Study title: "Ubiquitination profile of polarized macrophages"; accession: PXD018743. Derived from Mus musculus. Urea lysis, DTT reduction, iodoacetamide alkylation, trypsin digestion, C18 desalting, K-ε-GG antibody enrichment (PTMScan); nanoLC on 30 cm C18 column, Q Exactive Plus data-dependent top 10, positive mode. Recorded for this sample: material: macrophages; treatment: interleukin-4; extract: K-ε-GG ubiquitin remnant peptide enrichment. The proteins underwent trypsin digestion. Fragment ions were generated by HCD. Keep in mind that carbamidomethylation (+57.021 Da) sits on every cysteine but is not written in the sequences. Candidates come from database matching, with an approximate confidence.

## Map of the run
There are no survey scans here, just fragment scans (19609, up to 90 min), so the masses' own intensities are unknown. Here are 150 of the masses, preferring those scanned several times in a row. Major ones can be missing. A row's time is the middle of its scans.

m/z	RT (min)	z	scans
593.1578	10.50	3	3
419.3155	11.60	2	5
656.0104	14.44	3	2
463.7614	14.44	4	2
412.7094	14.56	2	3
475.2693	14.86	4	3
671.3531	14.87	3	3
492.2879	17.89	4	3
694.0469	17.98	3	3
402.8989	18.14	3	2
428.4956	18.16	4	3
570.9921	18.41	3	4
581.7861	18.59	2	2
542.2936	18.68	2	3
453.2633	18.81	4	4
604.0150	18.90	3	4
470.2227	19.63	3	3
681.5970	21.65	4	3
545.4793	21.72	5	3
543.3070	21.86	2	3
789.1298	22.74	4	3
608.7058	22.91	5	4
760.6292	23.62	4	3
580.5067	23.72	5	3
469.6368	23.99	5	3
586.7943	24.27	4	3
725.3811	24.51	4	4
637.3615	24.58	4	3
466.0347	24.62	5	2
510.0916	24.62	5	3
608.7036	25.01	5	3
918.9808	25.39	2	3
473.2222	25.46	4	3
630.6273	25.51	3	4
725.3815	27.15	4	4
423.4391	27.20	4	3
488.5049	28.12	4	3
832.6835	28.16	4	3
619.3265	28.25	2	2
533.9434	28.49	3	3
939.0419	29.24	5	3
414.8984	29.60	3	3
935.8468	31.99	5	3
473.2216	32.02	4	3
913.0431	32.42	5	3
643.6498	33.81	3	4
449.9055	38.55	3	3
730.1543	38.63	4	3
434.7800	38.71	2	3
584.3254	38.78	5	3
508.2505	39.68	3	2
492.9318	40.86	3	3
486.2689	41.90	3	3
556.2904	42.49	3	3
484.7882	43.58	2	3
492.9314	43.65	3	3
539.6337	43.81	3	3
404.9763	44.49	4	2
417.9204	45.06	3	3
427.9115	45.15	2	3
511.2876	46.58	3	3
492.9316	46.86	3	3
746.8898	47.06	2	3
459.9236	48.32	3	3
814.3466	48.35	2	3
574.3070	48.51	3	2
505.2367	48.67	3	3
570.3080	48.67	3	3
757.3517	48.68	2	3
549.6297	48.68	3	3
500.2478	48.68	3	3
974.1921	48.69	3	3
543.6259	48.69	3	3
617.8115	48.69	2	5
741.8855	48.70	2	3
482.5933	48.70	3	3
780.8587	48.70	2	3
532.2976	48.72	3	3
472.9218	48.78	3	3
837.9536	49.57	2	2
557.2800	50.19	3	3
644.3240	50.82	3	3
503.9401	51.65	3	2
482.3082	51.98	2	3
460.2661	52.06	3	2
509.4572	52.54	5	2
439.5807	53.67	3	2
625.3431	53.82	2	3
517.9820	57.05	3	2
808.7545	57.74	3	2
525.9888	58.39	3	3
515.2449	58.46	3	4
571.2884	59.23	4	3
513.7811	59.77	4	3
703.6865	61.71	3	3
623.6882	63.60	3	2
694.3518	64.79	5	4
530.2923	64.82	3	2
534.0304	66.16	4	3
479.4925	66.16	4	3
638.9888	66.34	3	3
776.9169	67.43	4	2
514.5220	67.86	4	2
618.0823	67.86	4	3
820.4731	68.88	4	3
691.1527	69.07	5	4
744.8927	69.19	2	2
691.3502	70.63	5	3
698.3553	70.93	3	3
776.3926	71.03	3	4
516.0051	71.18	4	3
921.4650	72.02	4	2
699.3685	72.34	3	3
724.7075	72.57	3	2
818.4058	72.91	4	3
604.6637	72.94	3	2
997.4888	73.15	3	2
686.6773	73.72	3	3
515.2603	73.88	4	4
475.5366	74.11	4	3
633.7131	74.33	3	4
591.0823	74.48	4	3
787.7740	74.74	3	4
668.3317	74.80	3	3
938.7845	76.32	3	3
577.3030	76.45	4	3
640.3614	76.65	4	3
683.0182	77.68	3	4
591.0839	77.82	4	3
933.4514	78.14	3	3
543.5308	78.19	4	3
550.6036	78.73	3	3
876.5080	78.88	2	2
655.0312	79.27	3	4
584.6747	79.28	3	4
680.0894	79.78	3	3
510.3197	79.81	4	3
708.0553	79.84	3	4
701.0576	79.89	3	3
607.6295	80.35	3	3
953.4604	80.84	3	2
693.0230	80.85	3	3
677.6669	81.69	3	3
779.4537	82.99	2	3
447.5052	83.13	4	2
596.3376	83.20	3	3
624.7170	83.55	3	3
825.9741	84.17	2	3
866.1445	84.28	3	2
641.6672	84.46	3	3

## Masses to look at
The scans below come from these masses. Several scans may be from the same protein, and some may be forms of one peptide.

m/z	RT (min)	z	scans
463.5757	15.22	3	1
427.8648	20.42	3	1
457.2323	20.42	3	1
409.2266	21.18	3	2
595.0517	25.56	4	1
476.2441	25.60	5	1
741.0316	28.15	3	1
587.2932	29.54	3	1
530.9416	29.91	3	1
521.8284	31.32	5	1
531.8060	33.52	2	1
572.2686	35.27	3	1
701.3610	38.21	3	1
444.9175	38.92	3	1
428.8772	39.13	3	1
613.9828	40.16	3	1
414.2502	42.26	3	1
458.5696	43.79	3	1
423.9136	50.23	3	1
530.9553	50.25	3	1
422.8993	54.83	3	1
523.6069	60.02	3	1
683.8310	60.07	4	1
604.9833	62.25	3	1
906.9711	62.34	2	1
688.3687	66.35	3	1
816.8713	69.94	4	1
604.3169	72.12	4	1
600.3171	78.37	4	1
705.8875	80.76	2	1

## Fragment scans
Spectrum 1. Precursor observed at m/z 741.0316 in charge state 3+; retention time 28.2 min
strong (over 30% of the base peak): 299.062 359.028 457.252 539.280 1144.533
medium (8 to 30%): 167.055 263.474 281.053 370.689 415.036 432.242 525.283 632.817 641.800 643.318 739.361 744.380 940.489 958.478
Possible sequences:
1. RPTQNTK(gg)HGEVDTWPGQR (0.90)
Ions assigned: 457.25: y4; 539.28: b8^2; 643.32: y5; 739.36: b12^2; 744.38: y6; 940.49: b7; 958.48: y8; 1144.53: y10

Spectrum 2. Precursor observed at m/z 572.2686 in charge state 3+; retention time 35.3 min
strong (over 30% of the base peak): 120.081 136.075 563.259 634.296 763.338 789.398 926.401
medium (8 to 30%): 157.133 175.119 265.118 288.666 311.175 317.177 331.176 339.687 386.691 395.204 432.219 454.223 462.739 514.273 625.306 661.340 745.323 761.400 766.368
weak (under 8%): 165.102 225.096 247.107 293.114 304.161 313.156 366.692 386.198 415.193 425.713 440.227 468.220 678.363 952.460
Possible sequences:
1. RK(gg)DFQYEAMQER (0.99)
Ions assigned: 120.08: immonium F; 136.08: immonium Y; 175.12: y1; 265.12: internal YE-CO; 293.11: internal YE; 304.16: y2; 331.18: b4^2; 386.20: b5-H2O^2; 386.69: b5-NH3^2; 395.20: b5^2; 415.19: y3-NH3; 432.22: y3; 468.22: b6-NH3^2; 514.27: b3; 563.26: y4; 634.30: y5; 661.34: b4; 745.32: y6-H2O; 761.40: a5; 763.34: y6; 789.40: b5; 926.40: y7; 952.46: b6

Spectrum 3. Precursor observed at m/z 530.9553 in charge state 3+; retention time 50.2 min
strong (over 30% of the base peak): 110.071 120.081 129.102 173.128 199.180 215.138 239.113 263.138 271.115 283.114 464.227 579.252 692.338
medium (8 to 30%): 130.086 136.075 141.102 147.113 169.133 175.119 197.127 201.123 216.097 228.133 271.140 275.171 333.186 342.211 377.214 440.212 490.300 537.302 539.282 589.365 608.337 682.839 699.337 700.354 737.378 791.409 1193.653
Possible sequences:
1. ELSQVK(gg)VIDMTGR with an M+1 precursor (0.90)
Ions assigned: 175.12: y1; 215.14: a2; 333.19: y3; 440.21: b4-H2O; 464.23: y4; 539.28: b5-H2O; 579.25: y5; 692.34: y6; 791.41: y7

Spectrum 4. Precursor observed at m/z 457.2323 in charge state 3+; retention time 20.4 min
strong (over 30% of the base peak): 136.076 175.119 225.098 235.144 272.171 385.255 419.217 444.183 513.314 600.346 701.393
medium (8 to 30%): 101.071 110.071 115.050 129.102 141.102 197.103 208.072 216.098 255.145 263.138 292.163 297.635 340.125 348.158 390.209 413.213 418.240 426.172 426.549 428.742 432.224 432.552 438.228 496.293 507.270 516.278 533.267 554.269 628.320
Possible sequences:
1. SHDSK(gg)TSQLPR (0.99)
Ions assigned: 101.07: immonium Q; 110.07: immonium H; 175.12: y1; 197.10: a2; 216.10: internal SQ; 225.10: b2; 255.15: y2-NH3; 272.17: y2; 292.16: y5-NH3^2; 340.13: b3; 385.26: y3; 507.27: y8-NH3^2; 513.31: y4; 600.35: y5; 701.39: y6

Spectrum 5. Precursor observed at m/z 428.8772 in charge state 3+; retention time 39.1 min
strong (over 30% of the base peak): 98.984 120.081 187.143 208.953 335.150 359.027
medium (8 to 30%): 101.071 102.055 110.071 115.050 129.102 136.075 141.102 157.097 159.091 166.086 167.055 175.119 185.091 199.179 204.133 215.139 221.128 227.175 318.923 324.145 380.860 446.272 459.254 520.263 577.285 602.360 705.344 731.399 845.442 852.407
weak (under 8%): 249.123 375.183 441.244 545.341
Possible sequences:
1. SPTFFQK(gg)CR (0.95)
Ions assigned: 101.07: immonium Q; 120.08: immonium F; 157.10: a2; 175.12: y1; 185.09: b2; 335.15: y2; 577.29: y3; 705.34: y4; 852.41: y5

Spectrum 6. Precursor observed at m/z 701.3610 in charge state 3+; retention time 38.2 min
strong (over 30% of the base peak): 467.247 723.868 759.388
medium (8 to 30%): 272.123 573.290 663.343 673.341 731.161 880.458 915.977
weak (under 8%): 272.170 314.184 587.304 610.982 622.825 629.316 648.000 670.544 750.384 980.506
Possible sequences:
1. AAEAK(gg)ATTVPDFQETRPR (0.99)
Ions assigned: 272.12: b3; 272.17: y2; 314.18: internal AK(gg); 467.25: y7^2; 573.29: y9^2; 610.98: y15^3; 622.83: y10^2; 673.34: y11^2; 723.87: y12^2; 750.38: y13-H2O^2; 759.39: y13^2; 880.46: y14^2; 915.98: y15^2; 980.51: y16^2

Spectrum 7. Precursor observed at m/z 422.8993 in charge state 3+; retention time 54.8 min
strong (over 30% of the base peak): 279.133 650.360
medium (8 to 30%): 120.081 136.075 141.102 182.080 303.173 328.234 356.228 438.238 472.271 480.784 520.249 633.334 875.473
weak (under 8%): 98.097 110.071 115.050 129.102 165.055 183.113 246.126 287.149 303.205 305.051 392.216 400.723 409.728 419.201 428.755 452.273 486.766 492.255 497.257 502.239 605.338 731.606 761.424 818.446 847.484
Possible sequences: none found

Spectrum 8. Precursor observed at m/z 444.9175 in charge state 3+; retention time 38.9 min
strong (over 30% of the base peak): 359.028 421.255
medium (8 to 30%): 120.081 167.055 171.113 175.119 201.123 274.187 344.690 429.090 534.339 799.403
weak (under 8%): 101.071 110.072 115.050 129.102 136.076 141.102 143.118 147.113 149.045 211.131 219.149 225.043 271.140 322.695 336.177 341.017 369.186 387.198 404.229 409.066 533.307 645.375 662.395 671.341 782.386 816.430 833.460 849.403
Possible sequences:
1. LGSK(gg)GNQIFVR (0.99)
Ions assigned: 101.07: immonium Q; 120.08: immonium F; 143.12: a2; 171.11: b2; 175.12: y1; 211.13: y3^2; 274.19: y2; 336.18: b6^2; 369.19: internal GSK(gg)-H2O; 387.20: internal GSK(gg); 404.23: y3-NH3; 421.26: y3; 534.34: y4; 645.38: y5-NH3; 662.40: y5; 671.34: b6; 782.39: b7-NH3; 799.40: b7; 816.43: y7-NH3; 833.46: y7

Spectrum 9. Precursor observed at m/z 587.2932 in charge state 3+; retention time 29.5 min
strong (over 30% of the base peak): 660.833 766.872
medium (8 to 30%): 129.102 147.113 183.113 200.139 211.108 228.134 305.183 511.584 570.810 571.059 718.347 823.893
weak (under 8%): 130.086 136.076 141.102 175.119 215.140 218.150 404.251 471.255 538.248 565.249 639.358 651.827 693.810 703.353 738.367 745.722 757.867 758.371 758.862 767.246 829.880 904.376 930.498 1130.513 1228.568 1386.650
Possible sequences:
1. INPDEREEMK(gg)VSAK (0.99)
Ions assigned: 129.10: y1-H2O; 130.09: y1-NH3; 147.11: y1; 200.14: a2; 211.11: b2-NH3; 218.15: y2; 228.13: b2; 305.18: y3; 404.25: y4; 511.58: y12^3; 651.83: y10-H2O^2; 660.83: y10^2; 718.35: y11^2; 757.87: y12-H2O^2; 758.37: y12-H2O^2 isotope; 766.87: y12^2; 823.89: y13^2

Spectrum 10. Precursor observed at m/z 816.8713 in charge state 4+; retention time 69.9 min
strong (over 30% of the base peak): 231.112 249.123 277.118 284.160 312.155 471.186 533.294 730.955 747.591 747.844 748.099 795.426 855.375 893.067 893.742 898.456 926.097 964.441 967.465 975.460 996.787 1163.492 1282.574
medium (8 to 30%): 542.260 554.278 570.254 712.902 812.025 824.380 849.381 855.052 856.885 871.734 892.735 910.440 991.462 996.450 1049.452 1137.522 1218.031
Possible sequences:
1. EFPDVLECTMSHAVEK(gg)INPDEREEM(ox)K with an M+1 precursor (0.90)
Ions assigned: 249.12: a2; 277.12: b2; 312.16: internal PDV; 471.19: b4-H2O; 554.28: internal PDVLE; 570.25: b5-H2O; 747.59: y24^4; 747.84: y24^4 isotope; 748.10: y24^4 2nd isotope; 812.03: y19^3; 824.38: y12^2; 892.74: y21^3; 893.07: y21^3 isotope; 996.45: y24^3; 996.79: y24^3 isotope; 1049.45: y8; 1137.52: y18^2; 1163.49: y9

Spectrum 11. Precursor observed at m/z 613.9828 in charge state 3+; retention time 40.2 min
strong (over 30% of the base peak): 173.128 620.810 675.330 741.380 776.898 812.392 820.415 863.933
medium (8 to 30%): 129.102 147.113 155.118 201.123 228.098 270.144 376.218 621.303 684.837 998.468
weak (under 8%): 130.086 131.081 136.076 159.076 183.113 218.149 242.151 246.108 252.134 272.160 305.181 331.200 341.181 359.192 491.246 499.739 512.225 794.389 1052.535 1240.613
Possible sequences:
1. LSSALQK(gg)WHPSDASAK (0.99)
Ions assigned: 129.10: y1-H2O; 130.09: y1-NH3; 131.08: internal SA-CO; 147.11: y1; 159.08: internal SA; 173.13: a2; 183.11: b2-H2O; 201.12: b2; 218.15: y2; 228.10: internal SSA-H2O; 242.15: internal LQ; 246.11: internal SSA; 270.14: b3-H2O; 272.16: internal SAL; 305.18: y3; 331.20: a4; 341.18: b4-H2O; 359.19: b4; 376.22: y4; 491.25: y5; 499.74: y9^2; 620.81: y10^2; 675.33: y7; 684.84: y11^2; 741.38: y12^2; 776.90: y13^2; 794.39: y8-H2O; 812.39: y8; 820.42: y14^2; 863.93: y15^2; 998.47: y9; 1240.61: y10

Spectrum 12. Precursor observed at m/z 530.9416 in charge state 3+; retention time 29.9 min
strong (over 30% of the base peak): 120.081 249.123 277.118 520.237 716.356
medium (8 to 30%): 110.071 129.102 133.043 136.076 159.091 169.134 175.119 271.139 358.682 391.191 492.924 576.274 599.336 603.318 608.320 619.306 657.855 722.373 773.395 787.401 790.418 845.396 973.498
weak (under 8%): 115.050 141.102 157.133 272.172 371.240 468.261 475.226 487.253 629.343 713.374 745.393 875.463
Possible sequences:
1. FEVK(gg)KEPVETDR (0.98)
Ions assigned: 120.08: immonium F; 175.12: y1; 249.12: a2; 277.12: b2; 358.68: y6^2; 371.24: internal K(gg)K; 391.19: y3; 487.25: y8^2; 520.24: y4; 608.32: y9^2; 619.31: y5; 657.86: y10^2; 713.37: y11-H2O^2; 716.36: y6; 722.37: y11^2; 845.40: y7; 875.46: b6; 973.50: y8

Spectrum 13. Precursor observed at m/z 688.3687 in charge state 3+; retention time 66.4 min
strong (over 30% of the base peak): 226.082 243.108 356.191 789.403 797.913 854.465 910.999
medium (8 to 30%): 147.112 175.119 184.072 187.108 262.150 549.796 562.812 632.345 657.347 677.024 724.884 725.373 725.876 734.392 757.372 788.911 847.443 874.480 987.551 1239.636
Possible sequences:
1. NQLLQQVDHLK(gg)QEISR (0.99)
Ions assigned: 175.12: y1; 226.08: b2-NH3; 243.11: b2; 262.15: y2; 356.19: b3; 562.81: y8^2; 632.35: y5; 724.88: y11-H2O^2; 725.37: y11-NH3^2; 725.88: y11-NH3^2 isotope; 788.91: y12-H2O^2; 789.40: y12-NH3^2; 797.91: y12^2; 854.47: y13^2; 874.48: y6; 911.00: y14^2; 987.55: y7; 1239.64: y9

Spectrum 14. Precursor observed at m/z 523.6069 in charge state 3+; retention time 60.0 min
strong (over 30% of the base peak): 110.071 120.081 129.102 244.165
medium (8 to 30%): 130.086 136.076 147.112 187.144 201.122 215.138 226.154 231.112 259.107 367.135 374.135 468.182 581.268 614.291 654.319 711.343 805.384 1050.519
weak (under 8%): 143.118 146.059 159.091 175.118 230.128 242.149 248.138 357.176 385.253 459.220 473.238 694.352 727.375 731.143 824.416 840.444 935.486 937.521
Possible sequences:
1. QFDIQLLTHNDPK (0.98)
Ions assigned: 110.07: immonium H; 120.08: immonium F; 129.10: y1-H2O; 130.09: y1-NH3; 147.11: y1; 187.14: internal LT-CO; 215.14: internal LT; 226.15: y2-H2O; 242.15: internal IQ; 244.17: y2; 248.14: a2; 259.11: b2-NH3; 357.18: internal DIQ; 367.14: internal HND; 374.14: b3-NH3; 468.18: internal THND; 473.24: y4; 614.29: b5-H2O; 654.32: b11-H2O^2; 711.34: y6; 727.38: b6-H2O; 824.42: y7; 937.52: y8

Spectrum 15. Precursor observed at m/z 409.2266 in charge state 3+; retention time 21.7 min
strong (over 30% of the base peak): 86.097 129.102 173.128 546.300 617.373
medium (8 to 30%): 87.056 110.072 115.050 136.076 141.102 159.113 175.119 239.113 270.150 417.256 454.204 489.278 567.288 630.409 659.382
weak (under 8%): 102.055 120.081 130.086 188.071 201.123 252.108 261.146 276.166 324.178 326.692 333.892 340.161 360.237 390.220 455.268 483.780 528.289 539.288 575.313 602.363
Possible sequences:
1. TTHNIIEK(gg)R (0.99)
Ions assigned: 86.10: immonium L/I; 87.06: immonium N; 102.06: immonium E; 110.07: immonium H; 175.12: y1; 239.11: internal TH; 252.11: internal HN; 340.16: b3; 417.26: y2; 454.20: b4; 528.29: y3-H2O; 546.30: y3; 567.29: b5; 659.38: y4

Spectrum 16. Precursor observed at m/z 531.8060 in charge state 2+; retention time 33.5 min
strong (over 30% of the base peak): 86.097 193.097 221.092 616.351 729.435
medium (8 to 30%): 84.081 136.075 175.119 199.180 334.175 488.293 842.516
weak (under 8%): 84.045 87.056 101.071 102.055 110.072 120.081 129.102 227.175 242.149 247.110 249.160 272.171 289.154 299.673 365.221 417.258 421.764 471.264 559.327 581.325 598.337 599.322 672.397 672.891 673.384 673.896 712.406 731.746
Possible sequences:
1. GYILQAK(gg)R (0.99)
Ions assigned: 84.05: immonium Q-NH3; 86.10: immonium L/I; 101.07: immonium Q; 136.08: immonium Y; 175.12: y1; 193.10: a2; 199.18: internal IL-CO; 221.09: b2; 227.18: internal IL; 242.15: internal LQ; 334.18: b3; 365.22: y5^2; 417.26: y2; 421.76: y6^2; 471.26: y3-NH3; 488.29: y3; 598.34: y4-H2O; 599.32: y4-NH3; 616.35: y4; 712.41: y5-NH3; 729.44: y5; 842.52: y6

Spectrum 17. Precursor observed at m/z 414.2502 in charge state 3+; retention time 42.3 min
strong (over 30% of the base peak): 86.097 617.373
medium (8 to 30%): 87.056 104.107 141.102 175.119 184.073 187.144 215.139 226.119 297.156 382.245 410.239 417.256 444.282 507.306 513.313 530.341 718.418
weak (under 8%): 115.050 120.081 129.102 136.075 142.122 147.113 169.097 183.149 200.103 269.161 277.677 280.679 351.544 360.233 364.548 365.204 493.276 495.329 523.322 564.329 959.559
Possible sequences:
1. LPAGALTSIK(gg)R (0.99)
Ions assigned: 86.10: immonium L/I; 141.10: internal PA-CO; 169.10: internal PA; 175.12: y1; 183.15: a2; 187.14: internal LT-CO; 200.10: internal AGA; 215.14: internal LT; 226.12: internal PAG; 297.16: internal PAGA; 382.25: a5; 410.24: b5; 417.26: y2; 495.33: a6; 513.31: y3-NH3; 523.32: b6; 530.34: y3; 564.33: y10^2; 617.37: y4; 718.42: y5; 959.56: y8

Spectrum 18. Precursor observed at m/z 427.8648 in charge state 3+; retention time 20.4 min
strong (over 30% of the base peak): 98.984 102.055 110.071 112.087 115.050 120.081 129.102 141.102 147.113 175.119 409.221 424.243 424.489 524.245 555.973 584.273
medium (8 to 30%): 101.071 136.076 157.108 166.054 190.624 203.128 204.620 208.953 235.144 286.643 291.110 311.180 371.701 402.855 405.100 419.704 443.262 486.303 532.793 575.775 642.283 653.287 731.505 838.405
Possible sequences:
1. RK(gg)DDEDSFR (0.75)
Ions assigned: 102.06: immonium E; 112.09: immonium R-NH3; 120.08: immonium F; 157.11: y1-H2O; 175.12: y1; 409.22: y3; 524.25: y4; 653.29: y5

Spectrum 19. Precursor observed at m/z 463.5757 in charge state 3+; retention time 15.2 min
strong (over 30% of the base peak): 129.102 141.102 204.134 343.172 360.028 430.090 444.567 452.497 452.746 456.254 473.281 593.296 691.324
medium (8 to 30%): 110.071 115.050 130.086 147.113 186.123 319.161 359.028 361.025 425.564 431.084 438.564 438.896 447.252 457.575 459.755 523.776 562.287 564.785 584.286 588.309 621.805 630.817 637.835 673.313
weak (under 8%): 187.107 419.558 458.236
Possible sequences:
1. RADIK(gg)EDKDGK (0.99)
Ions assigned: 129.10: y1-H2O; 130.09: y1-NH3; 147.11: y1; 186.12: y2-H2O; 187.11: y2-NH3; 204.13: y2; 319.16: y3; 343.17: b3; 447.25: y4; 456.25: b4; 457.58: p-H2O^3; 523.78: y8^2; 562.29: y5; 584.29: b9-H2O^2; 593.30: b9^2; 621.81: b10^2; 673.31: y6-H2O; 691.32: y6

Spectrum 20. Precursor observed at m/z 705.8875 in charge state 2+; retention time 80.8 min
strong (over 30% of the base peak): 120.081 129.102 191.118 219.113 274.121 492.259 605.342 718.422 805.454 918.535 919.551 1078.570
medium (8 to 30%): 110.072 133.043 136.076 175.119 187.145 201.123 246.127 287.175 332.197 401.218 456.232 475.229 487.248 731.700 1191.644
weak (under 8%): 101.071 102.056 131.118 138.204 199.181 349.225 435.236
Possible sequences: unassigned

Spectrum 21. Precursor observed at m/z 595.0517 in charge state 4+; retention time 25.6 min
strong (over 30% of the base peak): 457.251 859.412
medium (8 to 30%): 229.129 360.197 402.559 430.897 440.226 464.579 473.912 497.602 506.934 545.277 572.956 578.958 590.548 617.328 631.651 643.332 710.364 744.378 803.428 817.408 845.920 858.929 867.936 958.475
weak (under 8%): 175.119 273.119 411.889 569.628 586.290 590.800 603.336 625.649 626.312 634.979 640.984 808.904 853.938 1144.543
Compared with scan 1, the neutral mass is about 156.10 Da heavier. Recurring here: scan 1's y4, y5, y6, y8 and y10. Moved by the same mass, divided by the ion's charge: scan 1's b8^2 to 617.33 (b9^2 here), b12^2 to 817.41 (b13^2 here).
Possible sequences:
1. RRPTQNTK(gg)HGEVDTWPGQR (0.99)
Ions assigned: 175.12: y1; 229.13: y4^2; 360.20: y3; 411.89: b9^3; 430.90: b10^3; 440.23: y4-NH3; 457.25: y4; 473.91: b11^3; 506.93: b12^3; 545.28: b13^3; 578.96: b14^3; 586.29: internal QNTK(gg); 590.55: p-H2O^4; 590.80: p-NH3^4; 617.33: b9^2; 640.98: b15^3; 643.33: y5; 710.36: b11^2; 744.38: y6; 808.90: b13-NH3^2; 817.41: b13^2; 858.93: b14-H2O^2; 859.41: y7; 867.94: b14^2; 958.48: y8; 1144.54: y10

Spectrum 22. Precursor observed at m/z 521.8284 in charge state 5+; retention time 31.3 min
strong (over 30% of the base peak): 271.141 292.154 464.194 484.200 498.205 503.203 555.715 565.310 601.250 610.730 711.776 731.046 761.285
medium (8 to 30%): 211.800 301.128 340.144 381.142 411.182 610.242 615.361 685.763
Possible sequences:
1. AMHASLSGK(gg)ADGQQNSFCHCER (0.90)
Ions assigned: 301.13: y4^2; 340.14: b3; 381.14: y5^2; 411.18: b4; 464.19: y3; 498.21: b5; 601.25: y4; 610.24: y9-H2O^2; 610.73: y9-NH3^2; 711.78: y11^2; 761.29: y5

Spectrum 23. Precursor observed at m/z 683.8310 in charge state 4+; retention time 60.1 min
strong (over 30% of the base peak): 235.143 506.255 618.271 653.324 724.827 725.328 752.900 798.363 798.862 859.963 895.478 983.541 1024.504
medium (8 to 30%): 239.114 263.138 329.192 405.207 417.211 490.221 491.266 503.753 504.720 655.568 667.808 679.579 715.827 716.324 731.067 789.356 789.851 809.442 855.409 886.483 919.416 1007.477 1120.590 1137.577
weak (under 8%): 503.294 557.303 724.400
Possible sequences:
1. HTSQNTSNHVEVNFLEK(gg)FTTER (0.90)
Ions assigned: 239.11: b2; 405.21: y3; 503.75: y7-H2O^2; 506.26: y4; 618.27: b11^2; 653.32: y5; 667.81: b12^2; 679.58: p-NH3^4; 715.83: b13-H2O^2; 724.83: b13^2; 725.33: b13^2 isotope; 789.36: b14-H2O^2; 789.85: b14-NH3^2; 798.36: b14^2; 798.86: b14^2 isotope; 919.42: b16^2; 1007.48: y7-NH3; 1024.50: y7; 1137.58: y8

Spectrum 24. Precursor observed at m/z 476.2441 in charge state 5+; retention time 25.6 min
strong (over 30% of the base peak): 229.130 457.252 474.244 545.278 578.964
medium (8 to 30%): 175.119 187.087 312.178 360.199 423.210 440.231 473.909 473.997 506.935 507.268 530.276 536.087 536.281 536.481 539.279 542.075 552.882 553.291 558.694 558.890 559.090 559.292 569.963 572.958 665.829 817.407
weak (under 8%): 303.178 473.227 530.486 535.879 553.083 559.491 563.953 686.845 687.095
Same neutral mass as scan 21, at another charge and at about the same time. Shared peaks include that scan's b12^3, b13^2, b13^3, b14^3, y1, y3, y4 and y4^2.
Possible sequences:
1. RRPTQNTK(gg)HGEVDTWPGQR (0.90)
Ions assigned: 175.12: y1; 229.13: y4^2; 303.18: y2; 360.20: y3; 457.25: y4; 473.91: b11^3; 506.94: b12^3; 507.27: b12^3 isotope; 545.28: b13^3; 578.96: b14^3; 817.41: b13^2

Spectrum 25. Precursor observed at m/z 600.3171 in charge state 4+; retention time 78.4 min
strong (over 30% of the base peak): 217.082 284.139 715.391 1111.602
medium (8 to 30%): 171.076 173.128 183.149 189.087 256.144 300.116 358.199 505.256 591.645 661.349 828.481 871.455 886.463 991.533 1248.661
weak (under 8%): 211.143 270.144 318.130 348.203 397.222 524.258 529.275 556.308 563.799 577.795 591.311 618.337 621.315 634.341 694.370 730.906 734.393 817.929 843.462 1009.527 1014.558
Possible sequences:
1. TDTVPIHSWIHPWLPLMQAR (0.99)
Ions assigned: 183.15: internal PI-CO; 189.09: a2; 211.14: internal PI; 217.08: b2; 256.14: internal PW-CO; 284.14: internal PW; 300.12: b3-H2O; 318.13: b3; 348.20: internal PIH; 358.20: y6^2; 397.22: internal PWL; 505.26: y4; 524.26: b13^3; 556.31: y9^2; 591.31: y14^3; 618.34: y5; 621.32: internal PIHSW; 661.35: y16^3; 694.37: y17^3; 715.39: y6; 734.39: internal PIHSWI; 817.93: y13^2; 828.48: y7; 886.46: y14^2; 991.53: y16^2; 1014.56: y8; 1111.60: y9; 1248.66: y10

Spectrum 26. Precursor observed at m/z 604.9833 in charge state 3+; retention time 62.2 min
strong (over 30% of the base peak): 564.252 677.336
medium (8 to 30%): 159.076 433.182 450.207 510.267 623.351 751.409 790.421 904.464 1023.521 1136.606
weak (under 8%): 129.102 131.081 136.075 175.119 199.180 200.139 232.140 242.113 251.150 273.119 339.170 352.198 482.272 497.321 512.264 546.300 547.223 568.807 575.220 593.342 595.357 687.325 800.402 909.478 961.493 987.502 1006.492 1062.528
Possible sequences:
1. ASTLHLQTGNLLNW(diox)GR (0.90)
Ions assigned: 131.08: a2; 159.08: b2; 175.12: y1; 232.14: y2; 242.11: b3-H2O; 251.15: internal LH; 273.12: internal TGN; 339.17: y5^2; 352.20: internal TLH; 433.18: y3-NH3; 450.21: y3; 482.27: a5; 510.27: b5; 512.26: b10^2; 547.22: y4-NH3; 564.25: y4; 568.81: b11^2; 595.36: a6; 623.35: b6; 677.34: y5; 751.41: b7; 790.42: y6; 904.46: y7; 909.48: b9; 961.49: y8; 1006.49: b10-NH3; 1023.52: b10; 1062.53: y9; 1136.61: b11

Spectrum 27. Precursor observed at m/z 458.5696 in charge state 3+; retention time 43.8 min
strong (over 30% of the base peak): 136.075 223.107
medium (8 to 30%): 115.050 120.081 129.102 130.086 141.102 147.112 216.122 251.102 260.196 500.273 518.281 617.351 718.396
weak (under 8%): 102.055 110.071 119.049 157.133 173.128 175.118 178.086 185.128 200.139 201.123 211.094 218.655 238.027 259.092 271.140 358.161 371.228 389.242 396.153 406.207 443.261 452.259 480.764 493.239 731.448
Possible sequences:
1. YSYK(gg)TVEELK (0.99)
Ions assigned: 102.06: immonium E; 129.10: y1-H2O; 130.09: y1-NH3; 136.08: immonium Y; 147.11: y1; 173.13: internal TV-CO; 201.12: internal TV; 223.11: a2; 251.10: b2; 259.09: internal EE; 260.20: y2; 358.16: internal VEE; 371.23: y3-H2O; 389.24: y3; 396.15: b3-H2O; 406.21: internal YK(gg); 443.26: internal K(gg)TV; 493.24: b7^2; 500.27: y4-H2O; 518.28: y4; 617.35: y5; 718.40: y6

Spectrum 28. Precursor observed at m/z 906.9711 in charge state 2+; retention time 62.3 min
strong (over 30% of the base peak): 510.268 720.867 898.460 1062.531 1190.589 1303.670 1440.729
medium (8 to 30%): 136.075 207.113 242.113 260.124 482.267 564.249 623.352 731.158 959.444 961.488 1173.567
Possible sequences:
1. ASTLHLQTGNLLNW(diox)GR (0.35)
Ions assigned: 242.11: b3-H2O; 260.12: b3; 510.27: b5; 564.25: y4; 623.35: b6; 720.87: y12^2; 898.46: p-NH3^2; 961.49: y8; 1062.53: y9; 1173.57: y10-NH3; 1190.59: y10; 1303.67: y11; 1440.73: y12

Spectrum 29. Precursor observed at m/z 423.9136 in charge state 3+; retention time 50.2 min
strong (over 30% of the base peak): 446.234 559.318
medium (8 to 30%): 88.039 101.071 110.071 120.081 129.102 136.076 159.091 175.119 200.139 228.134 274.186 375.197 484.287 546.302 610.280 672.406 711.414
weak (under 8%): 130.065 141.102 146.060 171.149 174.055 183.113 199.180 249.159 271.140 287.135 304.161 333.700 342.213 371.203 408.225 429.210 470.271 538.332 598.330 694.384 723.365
Possible sequences:
1. NLK(gg)QILAAER (0.99)
Ions assigned: 101.07: immonium Q; 175.12: y1; 200.14: a2; 228.13: b2; 287.14: y2-NH3; 304.16: y2; 371.20: internal K(gg)Q; 375.20: y3; 429.21: y4-NH3; 446.23: y4; 470.27: b3; 484.29: internal LK(gg)Q; 559.32: y5; 598.33: b4; 672.41: y6; 694.38: b5-NH3; 711.41: b5

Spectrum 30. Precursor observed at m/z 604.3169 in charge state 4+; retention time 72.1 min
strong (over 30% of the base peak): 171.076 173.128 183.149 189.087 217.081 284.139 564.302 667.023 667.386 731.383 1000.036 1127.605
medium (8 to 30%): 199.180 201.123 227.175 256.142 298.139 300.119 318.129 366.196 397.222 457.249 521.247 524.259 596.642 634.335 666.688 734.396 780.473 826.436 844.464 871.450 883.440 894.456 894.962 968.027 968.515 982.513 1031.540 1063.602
Compared with scan 25, the neutral mass is about 16.00 Da heavier. Recurring here: scan 25's b2, b3 and b13^3. Moved by the same mass, divided by the ion's charge: scan 25's y4 to 521.25, y5 to 634.34, y6 to 731.38, y6^2 to 366.20, y7 to 844.46.
Possible sequences:
1. TDTVPIHSWIHPWLPLM(ox)QAR (0.90)
Ions assigned: 189.09: a2; 217.08: b2; 300.12: b3-H2O; 318.13: b3; 366.20: y6^2; 397.22: internal PWL; 457.25: y4-CH4SO; 521.25: y4; 524.26: b13^3; 564.30: y9^2; 596.64: y14^3; 634.34: y5; 666.69: y16^3; 667.02: y16^3 isotope; 667.39: y6-CH4SO; 731.38: y6; 734.40: internal PIHSWI; 780.47: y7-CH4SO; 844.46: y7; 894.46: y14^2; 894.96: y14^2 isotope; 1063.60: y9-CH4SO; 1127.61: y9

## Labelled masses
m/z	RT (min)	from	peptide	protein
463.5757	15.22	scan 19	RADIK(gg)EDKDGK	Myef2
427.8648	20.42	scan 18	RK(gg)DDEDSFR (uncertain)	Xrn2, if the peptide is right
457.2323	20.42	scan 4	SHDSK(gg)TSQLPR	Myef2
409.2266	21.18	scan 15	TTHNIIEK(gg)R	Srebf2
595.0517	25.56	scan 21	RRPTQNTK(gg)HGEVDTWPGQR	Srebf2
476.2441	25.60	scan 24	RRPTQNTK(gg)HGEVDTWPGQR	Srebf2
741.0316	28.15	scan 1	RPTQNTK(gg)HGEVDTWPGQR	Srebf2
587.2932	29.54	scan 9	INPDEREEMK(gg)VSAK	Gclm
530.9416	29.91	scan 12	FEVK(gg)KEPVETDR	Maf
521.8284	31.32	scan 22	AMHASLSGK(gg)ADGQQNSFCHCER	Srebf2
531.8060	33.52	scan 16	GYILQAK(gg)R	Gclm
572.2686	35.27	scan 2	RK(gg)DFQYEAMQER	Tfip11
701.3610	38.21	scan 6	AAEAK(gg)ATTVPDFQETRPR	Sh3glb2
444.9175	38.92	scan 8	LGSK(gg)GNQIFVR	Myef2
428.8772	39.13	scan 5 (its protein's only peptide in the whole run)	SPTFFQK(gg)CR	Trim37 (rests on one peptide)
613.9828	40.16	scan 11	LSSALQK(gg)WHPSDASAK	Tfip11
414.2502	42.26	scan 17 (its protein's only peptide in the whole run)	LPAGALTSIK(gg)R	Pnpla7 (rests on one peptide)
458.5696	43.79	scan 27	YSYK(gg)TVEELK	Tfip11
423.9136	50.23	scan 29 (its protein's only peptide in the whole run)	NLK(gg)QILAAER	Ino80c (rests on one peptide)
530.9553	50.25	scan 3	ELSQVK(gg)VIDMTGR with an M+1 precursor	Tfip11
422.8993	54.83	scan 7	unknown	-
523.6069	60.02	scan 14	QFDIQLLTHNDPK	Gclm
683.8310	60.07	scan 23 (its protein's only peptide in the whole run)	HTSQNTSNHVEVNFLEK(gg)FTTER	Apobec1 (rests on one peptide)
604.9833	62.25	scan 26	ASTLHLQTGNLLNW(diox)GR	Gclm
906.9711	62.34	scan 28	ASTLHLQTGNLLNW(diox)GR (only a guess)	Gclm, if the peptide is right
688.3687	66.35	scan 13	NQLLQQVDHLK(gg)QEISR	Maf
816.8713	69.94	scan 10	EFPDVLECTMSHAVEK(gg)INPDEREEM(ox)K with an M+1 precursor	Gclm
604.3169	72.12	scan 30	TDTVPIHSWIHPWLPLM(ox)QAR	Tfip11
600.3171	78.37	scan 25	TDTVPIHSWIHPWLPLMQAR	Tfip11
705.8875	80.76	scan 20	unknown	-

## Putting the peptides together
- Scans 1, 15, 21, 22 and 24: 4 peptides of Sterol regulatory element-binding protein 2 (Srebf2, Q3U1N2). These scans cover residues 322-330, 915-936 and 1049-1067 of its 1130 residues.
- Scans 2, 3, 11, 25, 27 and 30: 5 peptides of Tuftelin-interacting protein 11 (Tfip11, Q9ERA6). These scans cover residues 239-248, 263-275, 544-563, 575-590 and 741-752 of its 838 residues.
- Scans 4, 8 and 19: 3 peptides of Myelin expression factor 2 (Myef2, Q8C854). These scans cover residues 252-262, 310-320 and 509-519 of its 591 residues.
- Scans 9, 10, 14, 16 and 26: 5 peptides of Glutamate--cysteine ligase regulatory subunit (Gclm, O09172). These scans cover residues 15-30, 65-94, 206-218 and 264-271 of its 274 residues. Scan 28 may belong here too.
- Scans 12 and 13: 2 peptides of Transcription factor Maf (Maf, P54843). These scans cover residues 30-41 and 318-333 of its 370 residues.